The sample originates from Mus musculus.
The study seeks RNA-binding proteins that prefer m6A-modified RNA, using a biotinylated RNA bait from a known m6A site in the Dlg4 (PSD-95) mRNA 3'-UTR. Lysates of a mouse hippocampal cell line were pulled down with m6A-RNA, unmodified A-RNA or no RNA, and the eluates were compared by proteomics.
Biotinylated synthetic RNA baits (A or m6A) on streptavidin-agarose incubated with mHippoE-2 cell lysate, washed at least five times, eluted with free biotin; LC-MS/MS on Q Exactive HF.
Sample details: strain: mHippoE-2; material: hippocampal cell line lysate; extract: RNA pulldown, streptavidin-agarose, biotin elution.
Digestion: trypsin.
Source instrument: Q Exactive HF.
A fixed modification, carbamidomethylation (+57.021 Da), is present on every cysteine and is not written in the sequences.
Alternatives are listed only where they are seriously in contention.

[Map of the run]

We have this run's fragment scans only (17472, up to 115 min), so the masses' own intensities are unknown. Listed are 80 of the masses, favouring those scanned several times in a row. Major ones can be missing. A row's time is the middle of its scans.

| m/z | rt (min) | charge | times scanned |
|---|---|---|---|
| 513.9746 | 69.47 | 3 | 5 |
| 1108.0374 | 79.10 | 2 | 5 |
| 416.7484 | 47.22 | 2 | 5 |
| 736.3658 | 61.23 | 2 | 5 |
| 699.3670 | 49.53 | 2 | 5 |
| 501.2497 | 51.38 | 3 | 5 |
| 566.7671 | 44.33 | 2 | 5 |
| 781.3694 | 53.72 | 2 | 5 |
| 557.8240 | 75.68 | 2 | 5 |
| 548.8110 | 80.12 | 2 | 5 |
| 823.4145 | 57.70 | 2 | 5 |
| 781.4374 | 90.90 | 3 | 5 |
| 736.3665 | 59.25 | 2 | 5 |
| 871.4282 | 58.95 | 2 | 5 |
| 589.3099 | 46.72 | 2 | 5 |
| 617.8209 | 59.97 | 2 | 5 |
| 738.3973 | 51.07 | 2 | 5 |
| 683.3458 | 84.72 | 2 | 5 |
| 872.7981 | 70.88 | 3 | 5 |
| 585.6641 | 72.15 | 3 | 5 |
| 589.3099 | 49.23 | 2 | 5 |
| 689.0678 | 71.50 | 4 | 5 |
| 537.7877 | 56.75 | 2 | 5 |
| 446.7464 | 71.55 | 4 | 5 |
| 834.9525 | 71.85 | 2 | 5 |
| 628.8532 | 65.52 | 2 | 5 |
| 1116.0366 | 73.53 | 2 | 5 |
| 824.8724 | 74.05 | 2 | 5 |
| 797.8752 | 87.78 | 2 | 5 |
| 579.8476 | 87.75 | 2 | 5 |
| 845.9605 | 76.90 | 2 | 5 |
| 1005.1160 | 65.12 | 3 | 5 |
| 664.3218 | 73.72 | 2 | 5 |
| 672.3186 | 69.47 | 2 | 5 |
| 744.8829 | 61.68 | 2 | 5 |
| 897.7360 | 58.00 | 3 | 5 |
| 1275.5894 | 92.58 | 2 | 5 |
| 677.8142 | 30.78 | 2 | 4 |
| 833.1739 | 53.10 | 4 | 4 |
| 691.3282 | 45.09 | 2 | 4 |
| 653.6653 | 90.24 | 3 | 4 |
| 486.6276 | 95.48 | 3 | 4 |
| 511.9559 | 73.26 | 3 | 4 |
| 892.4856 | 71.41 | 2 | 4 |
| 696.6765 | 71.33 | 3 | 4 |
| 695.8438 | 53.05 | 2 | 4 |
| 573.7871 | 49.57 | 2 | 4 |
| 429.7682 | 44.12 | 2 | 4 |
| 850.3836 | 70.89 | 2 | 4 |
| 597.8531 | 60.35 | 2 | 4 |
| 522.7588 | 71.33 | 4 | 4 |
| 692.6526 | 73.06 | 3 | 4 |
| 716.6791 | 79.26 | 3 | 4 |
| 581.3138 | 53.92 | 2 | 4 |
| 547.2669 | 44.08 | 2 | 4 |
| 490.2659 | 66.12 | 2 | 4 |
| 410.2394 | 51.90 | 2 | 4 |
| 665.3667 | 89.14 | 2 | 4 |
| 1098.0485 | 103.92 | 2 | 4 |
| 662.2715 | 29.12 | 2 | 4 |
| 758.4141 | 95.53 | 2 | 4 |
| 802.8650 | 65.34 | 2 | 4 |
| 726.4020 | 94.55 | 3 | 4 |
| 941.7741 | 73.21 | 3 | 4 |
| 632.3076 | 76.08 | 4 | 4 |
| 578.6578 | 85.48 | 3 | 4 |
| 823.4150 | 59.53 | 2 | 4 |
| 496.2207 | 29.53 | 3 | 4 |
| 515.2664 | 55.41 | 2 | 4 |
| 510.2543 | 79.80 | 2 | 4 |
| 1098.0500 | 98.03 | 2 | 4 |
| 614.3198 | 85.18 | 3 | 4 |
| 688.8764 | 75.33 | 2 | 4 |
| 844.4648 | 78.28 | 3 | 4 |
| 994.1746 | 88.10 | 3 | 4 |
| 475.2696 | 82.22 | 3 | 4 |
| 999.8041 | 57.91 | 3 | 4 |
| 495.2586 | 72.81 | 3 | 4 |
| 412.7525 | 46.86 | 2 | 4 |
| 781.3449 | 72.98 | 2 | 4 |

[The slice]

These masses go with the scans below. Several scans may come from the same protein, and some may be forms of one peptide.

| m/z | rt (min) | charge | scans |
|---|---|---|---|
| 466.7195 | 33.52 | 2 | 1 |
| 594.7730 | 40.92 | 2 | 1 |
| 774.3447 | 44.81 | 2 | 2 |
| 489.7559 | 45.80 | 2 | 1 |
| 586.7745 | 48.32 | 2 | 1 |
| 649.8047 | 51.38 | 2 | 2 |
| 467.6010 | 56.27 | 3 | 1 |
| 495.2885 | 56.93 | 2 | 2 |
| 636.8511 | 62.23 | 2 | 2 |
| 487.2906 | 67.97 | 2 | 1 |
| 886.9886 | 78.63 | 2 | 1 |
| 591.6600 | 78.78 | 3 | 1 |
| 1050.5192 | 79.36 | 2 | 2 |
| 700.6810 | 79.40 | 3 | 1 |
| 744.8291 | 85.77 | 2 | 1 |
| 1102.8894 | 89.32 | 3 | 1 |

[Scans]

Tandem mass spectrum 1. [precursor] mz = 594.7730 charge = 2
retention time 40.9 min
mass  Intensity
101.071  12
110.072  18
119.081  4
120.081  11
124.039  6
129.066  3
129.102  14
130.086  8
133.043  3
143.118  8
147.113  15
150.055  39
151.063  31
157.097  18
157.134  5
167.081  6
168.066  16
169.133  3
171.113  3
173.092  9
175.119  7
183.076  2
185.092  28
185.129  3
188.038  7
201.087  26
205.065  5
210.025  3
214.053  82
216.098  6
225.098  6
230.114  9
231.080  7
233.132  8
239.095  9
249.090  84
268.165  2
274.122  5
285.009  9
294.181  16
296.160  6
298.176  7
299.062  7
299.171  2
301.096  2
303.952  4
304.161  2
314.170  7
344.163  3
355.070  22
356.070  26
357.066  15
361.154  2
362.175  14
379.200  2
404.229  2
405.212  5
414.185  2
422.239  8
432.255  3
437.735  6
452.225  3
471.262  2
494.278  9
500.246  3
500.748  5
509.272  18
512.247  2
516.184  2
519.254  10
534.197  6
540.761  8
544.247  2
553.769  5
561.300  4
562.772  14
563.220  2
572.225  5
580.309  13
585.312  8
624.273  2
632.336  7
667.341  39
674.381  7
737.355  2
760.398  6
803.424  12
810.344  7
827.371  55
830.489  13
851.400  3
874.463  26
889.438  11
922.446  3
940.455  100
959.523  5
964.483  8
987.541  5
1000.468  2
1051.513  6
Potential peptides: {"TM(ox)LCSASQFK": "99%"}
Protein: CWF19-like protein 1 (Cwf19l1, Q8CI33)
Peaks accounted for: 101.071: imm(Q), 120.081: imm(F), 129.102: y1-H2O+, 130.086: y1-NH3+, 133.043: imm(C(cam)), 147.113: y1+, 185.092: b2-CH4SO+, 231.080: b2-H2O+, 249.090: b2+, 294.181: y2+, 298.176: b3-CH4SO+, 344.163: b3-H2O+, 361.154: internal LCS, 362.175: b3+, 404.229: y3-H2O+, 405.212: y3-NH3+, 414.185: y7++, 422.239: y3+, 509.272: y4+, 512.247: y9-CH4SO++, 544.247: y9++, 562.772: precursor-CH4SO++, 580.309: y5+, 667.341: y6+, 810.344: y7-NH3+, 827.371: y7+, 922.446: y8-H2O+, 940.455: y8+

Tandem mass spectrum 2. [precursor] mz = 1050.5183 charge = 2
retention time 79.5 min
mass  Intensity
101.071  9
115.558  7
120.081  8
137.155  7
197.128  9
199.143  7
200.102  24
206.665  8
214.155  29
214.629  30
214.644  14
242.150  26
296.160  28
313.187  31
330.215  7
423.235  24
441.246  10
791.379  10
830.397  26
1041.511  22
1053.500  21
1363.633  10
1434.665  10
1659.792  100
Potential peptides: {"QIAQPGAAYFYVELDTGEK": "90%"}
Protein: CWF19-like protein 1 (Cwf19l1, Q8CI33)
Peaks accounted for: 101.071: a1+, 120.081: imm(F), 200.102: internal AQ, 214.155: a2+, 242.150: b2+, 296.160: b3-NH3+, 313.187: b3+, 423.235: b4-H2O+, 441.246: b4+, 791.379: y7+, 830.397: y15++, 1041.511: precursor-H2O++, 1053.500: y9+, 1363.633: y11+, 1434.665: y12+, 1659.792: y15+

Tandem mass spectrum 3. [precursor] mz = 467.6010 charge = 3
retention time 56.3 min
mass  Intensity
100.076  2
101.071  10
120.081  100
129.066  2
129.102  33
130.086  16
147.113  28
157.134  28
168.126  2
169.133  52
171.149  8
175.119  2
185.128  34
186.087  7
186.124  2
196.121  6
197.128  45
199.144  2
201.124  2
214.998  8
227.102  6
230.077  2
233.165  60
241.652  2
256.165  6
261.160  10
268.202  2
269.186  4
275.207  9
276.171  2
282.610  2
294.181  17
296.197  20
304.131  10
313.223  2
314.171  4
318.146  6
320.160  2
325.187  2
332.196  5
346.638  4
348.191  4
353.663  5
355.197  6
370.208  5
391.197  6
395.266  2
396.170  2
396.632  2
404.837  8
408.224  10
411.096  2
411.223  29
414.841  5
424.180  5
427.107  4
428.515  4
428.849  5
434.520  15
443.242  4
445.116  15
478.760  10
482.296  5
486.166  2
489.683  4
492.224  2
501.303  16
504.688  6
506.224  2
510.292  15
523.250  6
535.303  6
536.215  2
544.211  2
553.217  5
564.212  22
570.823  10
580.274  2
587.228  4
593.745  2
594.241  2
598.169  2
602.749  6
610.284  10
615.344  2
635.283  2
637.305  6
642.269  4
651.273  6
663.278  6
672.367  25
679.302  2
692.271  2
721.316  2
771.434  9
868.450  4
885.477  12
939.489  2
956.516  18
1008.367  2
Potential peptides: {"FIALANVGNPEKK": "99%"}
Protein: CWF19-like protein 1 (Cwf19l1, Q8CI33)
Peaks accounted for: 120.081: imm(F), 129.102: y1-H2O+, 130.086: y1-NH3+, 147.113: y1+, 233.165: a2+, 256.165: internal ALA, 261.160: b2+, 275.207: y2+, 332.196: b3+, 355.197: internal PEK, 370.208: internal ALAN, 443.242: y8++, 478.760: y9++, 501.303: y4+, 535.303: y10++, 570.823: y11++, 615.344: y5+, 672.367: y6+, 771.434: y7+, 868.450: y8-NH3+, 885.477: y8+, 939.489: y9-NH3+, 956.516: y9+

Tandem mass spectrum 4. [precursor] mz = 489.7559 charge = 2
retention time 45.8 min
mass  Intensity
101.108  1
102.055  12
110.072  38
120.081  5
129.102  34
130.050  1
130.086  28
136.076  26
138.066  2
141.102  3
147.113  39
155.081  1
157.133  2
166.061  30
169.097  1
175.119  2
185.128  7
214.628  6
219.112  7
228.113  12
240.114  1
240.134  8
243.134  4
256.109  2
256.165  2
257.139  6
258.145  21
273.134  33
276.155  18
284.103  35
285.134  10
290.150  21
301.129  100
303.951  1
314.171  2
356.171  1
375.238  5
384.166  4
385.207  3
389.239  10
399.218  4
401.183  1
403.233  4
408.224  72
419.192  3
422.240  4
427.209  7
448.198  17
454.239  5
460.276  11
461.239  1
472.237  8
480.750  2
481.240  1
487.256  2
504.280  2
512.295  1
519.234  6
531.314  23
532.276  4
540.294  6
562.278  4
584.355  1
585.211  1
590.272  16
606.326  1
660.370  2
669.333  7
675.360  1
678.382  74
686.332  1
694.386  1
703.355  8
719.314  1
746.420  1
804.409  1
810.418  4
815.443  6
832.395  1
Potential peptides: {"YHFAALEK": "99%"}
Protein: CWF19-like protein 1 (Cwf19l1, Q8CI33)
Peaks accounted for: 101.108: imm(K), 102.055: imm(E), 110.072: imm(H), 120.081: imm(F), 129.102: y1-H2O+, 130.086: y1-NH3+, 136.076: imm(Y), 147.113: y1+, 157.133: internal AL-CO, 185.128: internal AL, 219.112: internal FA, 243.134: internal LE, 256.165: internal AAL, 257.139: internal HF-CO, 258.145: y2-H2O+, 273.134: a2+, 276.155: y2+, 285.134: internal HF, 290.150: internal FAA, 301.129: b2+, 314.171: internal ALE, 356.171: internal HFA, 385.207: internal AALE, 389.239: y3+, 399.218: y7-H2O++, 403.233: internal FAAL, 408.224: y7++, 427.209: internal HFAA, 448.198: b3+, 460.276: y4+, 480.750: precursor-H2O++, 481.240: precursor-NH3++, 519.234: b4+, 531.314: y5+, 562.278: a5+, 590.272: b5+, 660.370: y6-H2O+, 675.360: a6+, 678.382: y6+, 703.355: b6+, 804.409: a7+, 815.443: y7+, 832.395: b7+

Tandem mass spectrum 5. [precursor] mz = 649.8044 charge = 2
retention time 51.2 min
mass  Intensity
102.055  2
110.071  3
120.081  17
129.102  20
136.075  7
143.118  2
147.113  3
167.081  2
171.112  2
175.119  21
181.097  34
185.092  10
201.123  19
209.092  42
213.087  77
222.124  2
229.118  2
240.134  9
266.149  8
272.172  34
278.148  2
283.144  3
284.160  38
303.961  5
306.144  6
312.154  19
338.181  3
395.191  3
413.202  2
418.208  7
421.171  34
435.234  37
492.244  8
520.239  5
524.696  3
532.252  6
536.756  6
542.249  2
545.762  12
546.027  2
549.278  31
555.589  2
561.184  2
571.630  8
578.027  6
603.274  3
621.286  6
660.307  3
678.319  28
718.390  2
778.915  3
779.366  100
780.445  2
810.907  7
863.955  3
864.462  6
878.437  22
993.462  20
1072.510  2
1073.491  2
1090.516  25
Potential peptides: {"(pyro)-QPPDVTENPYR": "99%"}
Protein: CWF19-like protein 1 (Cwf19l1, Q8CI33)
Peaks accounted for: 102.055: imm(E), 136.075: imm(Y), 175.119: y1+, 181.097: a2+, 185.092: internal PD-CO, 201.123: internal VT, 209.092: b2+, 213.087: internal PD, 278.148: a3+, 306.144: b3+, 312.154: internal PDV, 338.181: y2+, 413.202: internal PDVT, 418.208: y3-NH3+, 421.171: b4+, 435.234: y3+, 492.244: a5+, 520.239: b5+, 532.252: y4-NH3+, 536.756: y9-H2O++, 542.249: internal PDVTE, 545.762: y9++, 549.278: y4+, 603.274: b6-H2O+, 621.286: b6+, 660.307: y5-H2O+, 678.319: y5+, 779.366: y6+, 878.437: y7+, 993.462: y8+, 1072.510: y9-H2O+, 1073.491: y9-NH3+, 1090.516: y9+

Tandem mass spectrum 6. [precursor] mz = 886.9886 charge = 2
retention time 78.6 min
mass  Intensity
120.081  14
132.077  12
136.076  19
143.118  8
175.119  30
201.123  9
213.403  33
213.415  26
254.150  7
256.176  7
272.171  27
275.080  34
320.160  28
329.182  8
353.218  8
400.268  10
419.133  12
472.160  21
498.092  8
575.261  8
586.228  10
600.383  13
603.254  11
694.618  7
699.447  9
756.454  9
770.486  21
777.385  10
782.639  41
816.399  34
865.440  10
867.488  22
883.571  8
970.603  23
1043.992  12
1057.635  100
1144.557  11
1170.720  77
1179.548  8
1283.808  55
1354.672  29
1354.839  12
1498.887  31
Potential peptides: {"NCGSALISSLAVSLKPR": "99%"}
Protein: CWF19-like protein 1 (Cwf19l1, Q8CI33)
Peaks accounted for: 175.119: y1+, 201.123: internal IS, 272.171: y2+, 275.080: b2+, 329.182: internal GSAL, 400.268: y3+, 419.133: b4+, 472.160: b5-H2O+, 575.261: a6+, 586.228: b6-NH3+, 600.383: y5+, 603.254: b6+, 699.447: y6+, 770.486: y7+, 883.571: y8+, 970.603: y9+, 1057.635: y10+, 1170.720: y11+, 1283.808: y12+, 1354.839: y13+, 1498.887: y15+

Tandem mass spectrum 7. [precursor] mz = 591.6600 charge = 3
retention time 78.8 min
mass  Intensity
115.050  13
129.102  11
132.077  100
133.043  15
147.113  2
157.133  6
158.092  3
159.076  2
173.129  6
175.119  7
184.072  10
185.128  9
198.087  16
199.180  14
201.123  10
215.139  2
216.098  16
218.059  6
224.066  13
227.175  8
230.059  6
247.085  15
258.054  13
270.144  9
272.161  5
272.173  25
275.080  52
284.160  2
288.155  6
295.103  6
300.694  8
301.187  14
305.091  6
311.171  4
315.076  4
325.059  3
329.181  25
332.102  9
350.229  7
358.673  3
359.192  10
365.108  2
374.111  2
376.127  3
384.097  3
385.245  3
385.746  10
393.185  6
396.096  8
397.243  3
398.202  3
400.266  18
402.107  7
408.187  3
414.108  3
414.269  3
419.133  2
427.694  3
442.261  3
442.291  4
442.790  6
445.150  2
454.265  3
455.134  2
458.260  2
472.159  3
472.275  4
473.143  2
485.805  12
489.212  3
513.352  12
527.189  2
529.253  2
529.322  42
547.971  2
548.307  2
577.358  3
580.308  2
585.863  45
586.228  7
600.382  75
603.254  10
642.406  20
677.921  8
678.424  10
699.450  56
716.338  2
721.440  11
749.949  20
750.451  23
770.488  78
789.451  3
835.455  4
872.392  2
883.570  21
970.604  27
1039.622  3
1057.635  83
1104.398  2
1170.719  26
The same neutral mass as scan 6, in a different charge state and at about the same time. Shared peaks include that scan's y3+, y5+, y6+, y7+, y8+, y9+, y10+ and y11+.
Potential peptides: {"NCGSALISSLAVSLKPR": "99%"}
Protein: CWF19-like protein 1 (Cwf19l1, Q8CI33)
Peaks accounted for: 133.043: imm(C(cam)), 157.133: internal AL-CO, 158.092: y1-NH3+, 159.076: internal SA, 173.129: internal IS-CO, 175.119: y1+, 185.128: internal AL, 198.087: internal GSA-H2O, 199.180: internal LI-CO, 201.123: internal IS, 216.098: internal GSA, 218.059: internal CG, 227.175: internal LI, 247.085: a2+, 258.054: b2-NH3+, 270.144: internal ISS-H2O, 272.161: internal SAL, 272.173: y2+, 275.080: b2+, 288.155: internal ISS, 300.694: y5++, 305.091: internal CGS, 315.076: b3-NH3+, 329.181: internal GSAL, 332.102: b3+, 350.229: y6++, 359.192: internal SSLA, 376.127: internal CGSA, 385.245: internal SALI, 385.746: y7++, 400.266: y3+, 402.107: b4-NH3+, 419.133: b4+, 442.291: y8++, 472.159: b5-H2O+, 473.143: b5-NH3+, 485.805: y9++, 513.352: y4+, 529.322: y10++, 585.863: y11++, 586.228: b6-NH3+, 600.382: y5+, 603.254: b6+, 642.406: y12++, 677.921: y13++, 678.424: y13++ isotope, 699.450: y6+, 716.338: b7+, 721.440: y14++, 749.949: y15++, 750.451: y15++ isotope, 770.488: y7+, 872.392: b9-H2O+, 883.570: y8+, 970.604: y9+, 1039.622: y10-H2O+, 1057.635: y10+, 1170.719: y11+

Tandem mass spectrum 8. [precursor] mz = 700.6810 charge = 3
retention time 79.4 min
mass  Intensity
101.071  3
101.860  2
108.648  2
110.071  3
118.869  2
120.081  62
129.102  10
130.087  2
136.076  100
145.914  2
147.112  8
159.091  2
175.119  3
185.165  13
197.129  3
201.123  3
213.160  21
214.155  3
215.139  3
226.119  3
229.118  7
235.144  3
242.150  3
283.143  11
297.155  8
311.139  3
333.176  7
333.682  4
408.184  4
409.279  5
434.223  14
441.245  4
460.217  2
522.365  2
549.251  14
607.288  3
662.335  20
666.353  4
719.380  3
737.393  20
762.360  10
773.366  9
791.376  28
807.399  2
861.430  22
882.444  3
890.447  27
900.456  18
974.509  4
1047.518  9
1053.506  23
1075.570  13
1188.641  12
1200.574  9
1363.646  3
Same neutral mass as scan 2, in a different charge state and at about the same time. The peaks in common include scan 2's b2+, b4+, y7+, y9+ and y11+.
Potential peptides: {"QIAQPGAAYFYVELDTGEK": "99%"}
Protein: CWF19-like protein 1 (Cwf19l1, Q8CI33)
Peaks accounted for: 101.071: a1+, 120.081: imm(F), 129.102: y1-H2O+, 130.087: y1-NH3+, 136.076: imm(Y), 147.112: y1+, 201.123: internal VE-CO, 214.155: a2+, 226.119: internal QP, 229.118: internal VE, 242.150: b2+, 283.143: internal YF-CO, 297.155: internal AQP, 311.139: internal YF, 333.176: y3+, 434.223: y4+, 441.245: b4+, 460.217: internal PGAAY, 549.251: y5+, 607.288: internal PGAAYF, 662.335: y6+, 666.353: b7+, 719.380: b8-H2O+, 737.393: b8+, 773.366: y7-H2O+, 791.376: y7+, 882.444: b9-H2O+, 890.447: y8+, 900.456: b9+, 1047.518: b10+, 1053.506: y9+, 1200.574: y10+, 1363.646: y11+
Apparently also in the isolation window: IVITIVEEVETR [z=2] - 175.119: y1+, 213.160: b2+, 762.360: y6+, 861.430: y7+, 974.509: y8+, 1188.641: y10+

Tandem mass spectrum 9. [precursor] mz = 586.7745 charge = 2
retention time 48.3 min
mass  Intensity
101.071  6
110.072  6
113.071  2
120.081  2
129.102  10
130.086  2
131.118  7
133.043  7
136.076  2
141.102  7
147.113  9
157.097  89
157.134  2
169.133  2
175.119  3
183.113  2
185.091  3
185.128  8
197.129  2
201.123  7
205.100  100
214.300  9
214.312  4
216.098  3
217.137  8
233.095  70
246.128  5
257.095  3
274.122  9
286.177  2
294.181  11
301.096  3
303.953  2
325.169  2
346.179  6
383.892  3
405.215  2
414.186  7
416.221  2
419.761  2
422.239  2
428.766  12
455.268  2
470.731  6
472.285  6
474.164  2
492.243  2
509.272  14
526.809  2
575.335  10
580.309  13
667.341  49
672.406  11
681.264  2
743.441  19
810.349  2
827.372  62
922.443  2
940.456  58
Compared with scan 1, the neutral mass is about 16.00 Da lighter. Recurring here: scan 1's y2+, y3+, y4+, y5+, y6+, y7+, y7++ and y8+. Shifted by that mass: that scan's b2+ to 233.095, b3+ to 346.179.
Potential peptides: {"TMLCSASQFK": "99%"}
Protein: CWF19-like protein 1 (Cwf19l1, Q8CI33)
Peaks accounted for: 101.071: imm(Q), 120.081: imm(F), 129.102: y1-H2O+, 130.086: y1-NH3+, 133.043: imm(C(cam)), 147.113: y1+, 205.100: a2+, 216.098: internal SQ, 233.095: b2+, 246.128: internal LC-CO, 274.122: internal LC, 294.181: y2+, 325.169: y6-H2O++, 346.179: b3+, 405.215: y3-NH3+, 414.186: y7++, 422.239: y3+, 470.731: y8++, 492.243: y4-NH3+, 509.272: y4+, 580.309: y5+, 667.341: y6+, 810.349: y7-NH3+, 827.372: y7+, 922.443: y8-H2O+, 940.456: y8+

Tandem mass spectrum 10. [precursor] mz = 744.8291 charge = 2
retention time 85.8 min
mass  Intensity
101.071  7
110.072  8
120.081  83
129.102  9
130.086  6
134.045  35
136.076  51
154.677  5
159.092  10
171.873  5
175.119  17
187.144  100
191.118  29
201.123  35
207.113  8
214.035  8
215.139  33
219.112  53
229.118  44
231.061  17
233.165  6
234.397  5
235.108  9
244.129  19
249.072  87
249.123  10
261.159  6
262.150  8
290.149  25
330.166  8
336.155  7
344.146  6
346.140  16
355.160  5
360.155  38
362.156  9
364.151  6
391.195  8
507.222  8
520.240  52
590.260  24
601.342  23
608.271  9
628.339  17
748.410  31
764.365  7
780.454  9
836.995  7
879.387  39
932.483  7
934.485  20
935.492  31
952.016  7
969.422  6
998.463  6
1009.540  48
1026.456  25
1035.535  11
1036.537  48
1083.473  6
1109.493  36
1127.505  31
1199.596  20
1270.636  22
Potential peptides: {"KDFEPFDFTLDD": "99%"}
Protein: CWF19-like protein 1 (Cwf19l1, Q8CI33)
Peaks accounted for: 120.081: imm(F), 134.045: y1+, 231.061: y2-H2O+, 244.129: b2+, 249.072: y2+, 330.166: internal TLD, 344.146: y3-H2O+, 346.140: internal DFT-H2O, 360.155: internal PFD, 362.156: y3+, 364.151: internal DFT, 391.195: b3+, 507.222: internal PFDF, 520.240: b4+, 608.271: internal PFDFT, 764.365: b6+, 879.387: b7+, 969.422: y8+, 998.463: a8+, 1026.456: b8+, 1109.493: b9-H2O+, 1127.505: b9+

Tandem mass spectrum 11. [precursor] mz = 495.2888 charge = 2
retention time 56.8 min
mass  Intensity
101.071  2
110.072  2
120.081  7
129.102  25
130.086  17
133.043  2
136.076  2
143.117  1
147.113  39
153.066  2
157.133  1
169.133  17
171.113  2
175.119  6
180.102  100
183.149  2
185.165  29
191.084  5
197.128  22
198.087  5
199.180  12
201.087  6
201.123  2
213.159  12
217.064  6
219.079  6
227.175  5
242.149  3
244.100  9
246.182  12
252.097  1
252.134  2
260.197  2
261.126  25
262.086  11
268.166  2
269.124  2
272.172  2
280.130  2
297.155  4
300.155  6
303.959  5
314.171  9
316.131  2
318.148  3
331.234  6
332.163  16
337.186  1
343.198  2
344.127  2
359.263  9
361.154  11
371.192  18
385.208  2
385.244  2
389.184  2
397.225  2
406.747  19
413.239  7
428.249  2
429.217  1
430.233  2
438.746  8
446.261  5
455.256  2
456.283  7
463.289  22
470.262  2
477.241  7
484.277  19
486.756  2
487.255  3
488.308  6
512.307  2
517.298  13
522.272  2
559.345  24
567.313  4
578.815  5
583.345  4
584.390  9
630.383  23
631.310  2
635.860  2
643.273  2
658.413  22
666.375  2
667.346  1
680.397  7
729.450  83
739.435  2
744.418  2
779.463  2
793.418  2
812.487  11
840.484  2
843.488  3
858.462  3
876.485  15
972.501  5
Potential peptides: {"LM(ox)AVAELVK": "99%"}
Protein: CWF19-like protein 1 (Cwf19l1, Q8CI33)
Peaks accounted for: 129.102: y1-H2O+, 130.086: y1-NH3+, 147.113: y1+, 197.128: b2-CH4SO+, 242.149: internal AVA, 246.182: y2+, 261.126: b2+, 268.166: b3-CH4SO+, 300.155: internal VAE, 314.171: internal AEL, 318.148: internal M(ox)AV, 332.163: b3+, 359.263: y3+, 371.192: internal AVAE, 389.184: internal M(ox)AVA, 406.747: y8-CH4SO++, 413.239: internal VAEL, 430.233: y8-NH3++, 438.746: y8++, 463.289: precursor-CH4SO++, 488.308: y4+, 559.345: y5+, 567.313: b6-CH4SO+, 631.310: b6+, 658.413: y6+, 680.397: b7-CH4SO+, 729.450: y7+, 779.463: b8-CH4SO+, 812.487: y8-CH4SO+, 876.485: y8+

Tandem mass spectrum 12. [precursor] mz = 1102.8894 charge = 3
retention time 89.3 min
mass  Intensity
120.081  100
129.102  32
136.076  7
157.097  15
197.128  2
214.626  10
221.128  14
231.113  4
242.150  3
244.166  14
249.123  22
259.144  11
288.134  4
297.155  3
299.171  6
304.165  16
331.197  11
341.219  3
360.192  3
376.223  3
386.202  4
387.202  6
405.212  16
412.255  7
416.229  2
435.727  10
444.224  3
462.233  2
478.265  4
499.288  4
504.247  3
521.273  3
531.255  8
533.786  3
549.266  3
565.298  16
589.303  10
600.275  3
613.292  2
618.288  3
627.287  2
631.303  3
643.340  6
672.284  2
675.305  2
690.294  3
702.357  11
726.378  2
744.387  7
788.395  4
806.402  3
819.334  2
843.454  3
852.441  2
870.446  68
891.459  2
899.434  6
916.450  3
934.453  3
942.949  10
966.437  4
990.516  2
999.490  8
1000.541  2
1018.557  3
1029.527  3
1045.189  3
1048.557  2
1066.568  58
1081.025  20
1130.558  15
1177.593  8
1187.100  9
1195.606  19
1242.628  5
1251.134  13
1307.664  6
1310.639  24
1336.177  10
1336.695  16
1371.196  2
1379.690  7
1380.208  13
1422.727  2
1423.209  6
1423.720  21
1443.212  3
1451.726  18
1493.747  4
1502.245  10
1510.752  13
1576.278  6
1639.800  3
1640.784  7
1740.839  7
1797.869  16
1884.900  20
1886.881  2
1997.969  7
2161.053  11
Potential peptides: {"GVFTGSSGLQIVYLSGTESLDEPVPAHSFSPK": "99%"}
Protein: CWF19-like protein 1 (Cwf19l1, Q8CI33)
Peaks accounted for: 120.081: imm(F), 129.102: a2+, 136.076: imm(Y), 157.097: b2+, 197.128: internal PV, 221.128: internal FT-CO, 231.113: internal FT-H2O, 242.150: internal LQ, 244.166: y2+, 249.123: internal FT, 299.171: internal GLQ, 304.165: b3+, 331.197: y3+, 341.219: internal QIV, 376.223: internal IVY, 386.202: internal SGLQ, 387.202: y7++, 405.212: b4+, 412.255: internal GLQI, 435.727: y8++, 444.224: b5-H2O+, 462.233: b5+, 478.265: y4+, 521.273: a6+, 531.255: b6-H2O+, 533.786: y10++, 549.266: b6+, 565.298: y5+, 589.303: y11-H2O++, 618.288: b7-H2O+, 627.287: internal PAHSFS, 675.305: b8-H2O+, 702.357: y6+, 788.395: b9-H2O+, 806.402: b9+, 852.441: y8-H2O+, 870.446: y8+, 899.434: y17++, 916.450: b10-H2O+, 934.453: b10+, 942.949: y18++, 999.490: y19++, 1029.527: b11-H2O+, 1048.557: y10-H2O+, 1066.568: y10+, 1081.025: y20++, 1130.558: y21++, 1177.593: y11-H2O+, 1187.100: y22++, 1195.606: y11+, 1242.628: y23-NH3++, 1251.134: y23++, 1307.664: y24++, 1310.639: y12+, 1336.177: y25++, 1371.196: y26-NH3++, 1379.690: y26++, 1423.209: y27++, 1423.720: y13+, 1443.212: y28-NH3++, 1451.726: y28++, 1502.245: y29++, 1510.752: y14+, 1639.800: y15+, 1740.839: y16+, 1797.869: y17+, 1884.900: y18+, 1997.969: y19+, 2161.053: y20+

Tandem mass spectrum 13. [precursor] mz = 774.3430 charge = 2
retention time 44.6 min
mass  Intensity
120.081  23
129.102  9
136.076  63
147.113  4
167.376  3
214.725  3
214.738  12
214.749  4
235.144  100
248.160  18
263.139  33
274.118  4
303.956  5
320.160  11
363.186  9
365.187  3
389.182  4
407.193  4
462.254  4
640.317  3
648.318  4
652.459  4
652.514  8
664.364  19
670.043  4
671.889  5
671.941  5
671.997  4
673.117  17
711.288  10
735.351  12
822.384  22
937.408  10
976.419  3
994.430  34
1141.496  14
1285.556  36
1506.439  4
Potential peptides: {"YVGSFGN(deam)SSGEVDTK": "99%"}
Protein: CWF19-like protein 1 (Cwf19l1, Q8CI33)
Peaks accounted for: 120.081: imm(F), 129.102: y1-H2O+, 136.076: imm(Y), 147.113: y1+, 235.144: a2+, 248.160: y2+, 263.139: b2+, 320.160: b3+, 363.186: y3+, 389.182: b4-H2O+, 407.193: b4+, 462.254: y4+, 648.318: y6+, 735.351: y7+, 822.384: y8+, 937.408: y9+, 976.419: y10-H2O+, 994.430: y10+, 1141.496: y11+, 1285.556: y13+

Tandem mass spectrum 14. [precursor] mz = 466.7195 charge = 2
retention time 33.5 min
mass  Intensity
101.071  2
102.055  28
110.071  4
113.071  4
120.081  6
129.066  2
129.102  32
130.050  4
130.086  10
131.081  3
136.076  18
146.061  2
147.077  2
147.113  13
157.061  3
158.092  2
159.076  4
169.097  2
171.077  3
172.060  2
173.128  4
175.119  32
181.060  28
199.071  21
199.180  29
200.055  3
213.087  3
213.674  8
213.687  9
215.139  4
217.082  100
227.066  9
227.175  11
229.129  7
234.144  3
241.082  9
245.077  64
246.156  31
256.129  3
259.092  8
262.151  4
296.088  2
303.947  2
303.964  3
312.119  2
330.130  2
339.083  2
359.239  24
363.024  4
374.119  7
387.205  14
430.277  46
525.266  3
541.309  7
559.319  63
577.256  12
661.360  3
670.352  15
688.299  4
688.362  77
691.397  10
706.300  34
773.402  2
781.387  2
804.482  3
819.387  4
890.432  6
Potential peptides: {"DEEEALAR": "99%"}
Protein: CWF19-like protein 1 (Cwf19l1, Q8CI33)
Peaks accounted for: 102.055: imm(E), 158.092: y1-NH3+, 175.119: y1+, 217.082: a2+, 227.066: b2-H2O+, 229.129: y2-NH3+, 241.082: internal EE-H2O, 245.077: b2+, 246.156: y2+, 259.092: internal EE, 312.119: internal EEA-H2O, 330.130: internal EEA, 359.239: y3+, 374.119: b3+, 430.277: y4+, 541.309: y5-H2O+, 559.319: y5+, 670.352: y6-H2O+, 688.362: y6+

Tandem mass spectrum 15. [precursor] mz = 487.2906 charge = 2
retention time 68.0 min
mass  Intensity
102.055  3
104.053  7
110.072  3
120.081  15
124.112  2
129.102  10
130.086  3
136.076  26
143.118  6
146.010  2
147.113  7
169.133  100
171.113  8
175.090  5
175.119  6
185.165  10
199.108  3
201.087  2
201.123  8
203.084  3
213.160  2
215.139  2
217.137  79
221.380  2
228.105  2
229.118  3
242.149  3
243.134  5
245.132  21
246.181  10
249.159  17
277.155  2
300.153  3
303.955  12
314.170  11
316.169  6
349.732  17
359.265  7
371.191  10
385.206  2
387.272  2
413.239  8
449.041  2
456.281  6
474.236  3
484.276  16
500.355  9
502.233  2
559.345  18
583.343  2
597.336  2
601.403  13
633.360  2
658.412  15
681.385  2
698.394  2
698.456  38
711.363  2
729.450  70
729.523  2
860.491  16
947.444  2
Relative to scan 11, the neutral mass is about 16.00 Da lighter. Recurring here: scan 11's y1+, y2+, y3+, y5+, y6+ and y7+. Shifted by that mass: that scan's b2+ to 245.132, b3+ to 316.169, y8+ to 860.491.
Potential peptides: {"LMAVAELVK": "99%"}
Protein: CWF19-like protein 1 (Cwf19l1, Q8CI33)
Peaks accounted for: 102.055: imm(E), 104.053: imm(M), 129.102: y1-H2O+, 130.086: y1-NH3+, 147.113: y1+, 217.137: a2+, 242.149: internal AVA, 245.132: b2+, 246.181: y2+, 300.153: internal VAE, 314.170: internal AEL, 316.169: b3+, 359.265: y3+, 371.191: internal AVAE, 413.239: internal VAEL, 559.345: y5+, 658.412: y6+, 729.450: y7+, 860.491: y8+

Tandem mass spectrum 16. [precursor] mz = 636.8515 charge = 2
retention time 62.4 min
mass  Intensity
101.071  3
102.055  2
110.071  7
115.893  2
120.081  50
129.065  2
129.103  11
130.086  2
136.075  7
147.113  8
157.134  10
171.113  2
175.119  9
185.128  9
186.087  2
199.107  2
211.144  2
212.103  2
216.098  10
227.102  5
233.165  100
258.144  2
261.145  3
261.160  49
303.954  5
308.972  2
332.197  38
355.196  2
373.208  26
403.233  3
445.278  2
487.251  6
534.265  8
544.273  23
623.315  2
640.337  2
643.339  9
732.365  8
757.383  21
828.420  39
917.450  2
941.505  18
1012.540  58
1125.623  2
Against scan 3, the neutral mass is about 128.09 Da lighter. Shared peaks include that scan's b2+, b3+ and y1+. Moved by the same mass: scan 3's y4+ to 373.208 (y3+ here), y5+ to 487.251 (y4+ here), y6+ to 544.273 (y5+ here), y7+ to 643.339 (y6+ here), y8+ to 757.383 (y7+ here).
Potential peptides: {"FIALANVGNPEK": "99%"}
Protein: CWF19-like protein 1 (Cwf19l1, Q8CI33)
Peaks accounted for: 102.055: imm(E), 120.081: imm(F), 129.103: y1-H2O+, 130.086: y1-NH3+, 147.113: y1+, 157.134: internal IA-CO, 185.128: internal IA, 186.087: internal AN, 199.107: internal PE-CO, 212.103: internal NP, 227.102: internal PE, 233.165: a2+, 258.144: y2-H2O+, 261.160: b2+, 332.197: b3+, 355.196: y3-H2O+, 373.208: y3+, 445.278: b4+, 487.251: y4+, 544.273: y5+, 643.339: y6+, 757.383: y7+, 828.420: y8+, 941.505: y9+, 1012.540: y10+, 1125.623: y11+

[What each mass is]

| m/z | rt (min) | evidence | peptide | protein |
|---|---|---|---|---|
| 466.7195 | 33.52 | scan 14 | DEEEALAR | Cwf19l1 |
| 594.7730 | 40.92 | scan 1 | TM(ox)LCSASQFK | Cwf19l1 |
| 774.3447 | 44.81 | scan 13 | YVGSFGN(deam)SSGEVDTK | Cwf19l1 |
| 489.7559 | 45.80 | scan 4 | YHFAALEK | Cwf19l1 |
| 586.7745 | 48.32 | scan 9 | TMLCSASQFK | Cwf19l1 |
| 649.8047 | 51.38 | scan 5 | (pyro)-QPPDVTENPYR | Cwf19l1 |
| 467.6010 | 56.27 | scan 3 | FIALANVGNPEKK | Cwf19l1 |
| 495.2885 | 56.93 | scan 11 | LM(ox)AVAELVK | Cwf19l1 |
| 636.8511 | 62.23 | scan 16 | FIALANVGNPEK | Cwf19l1 |
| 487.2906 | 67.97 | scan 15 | LMAVAELVK | Cwf19l1 |
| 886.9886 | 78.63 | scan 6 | NCGSALISSLAVSLKPR | Cwf19l1 |
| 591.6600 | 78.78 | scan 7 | NCGSALISSLAVSLKPR | Cwf19l1 |
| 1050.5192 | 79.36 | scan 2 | QIAQPGAAYFYVELDTGEK | Cwf19l1 |
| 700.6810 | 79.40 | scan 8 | QIAQPGAAYFYVELDTGEK | Cwf19l1 |
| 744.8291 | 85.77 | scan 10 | KDFEPFDFTLDD | Cwf19l1 |
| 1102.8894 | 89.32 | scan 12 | GVFTGSSGLQIVYLSGTESLDEPVPAHSFSPK | Cwf19l1 |

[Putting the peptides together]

- Scans 1, 2, 3, 4, 5, 6, 7, 8, 9, 10, 11, 12, 13, 14, 15 and 16: 12 peptides of CWF19-like protein 1 (Cwf19l1, Q8CI33). These scans cover residues 100-131, 138-147, 160-199, 223-235, 248-267, 457-475, 515-522 and 526-537 of its 537 residues.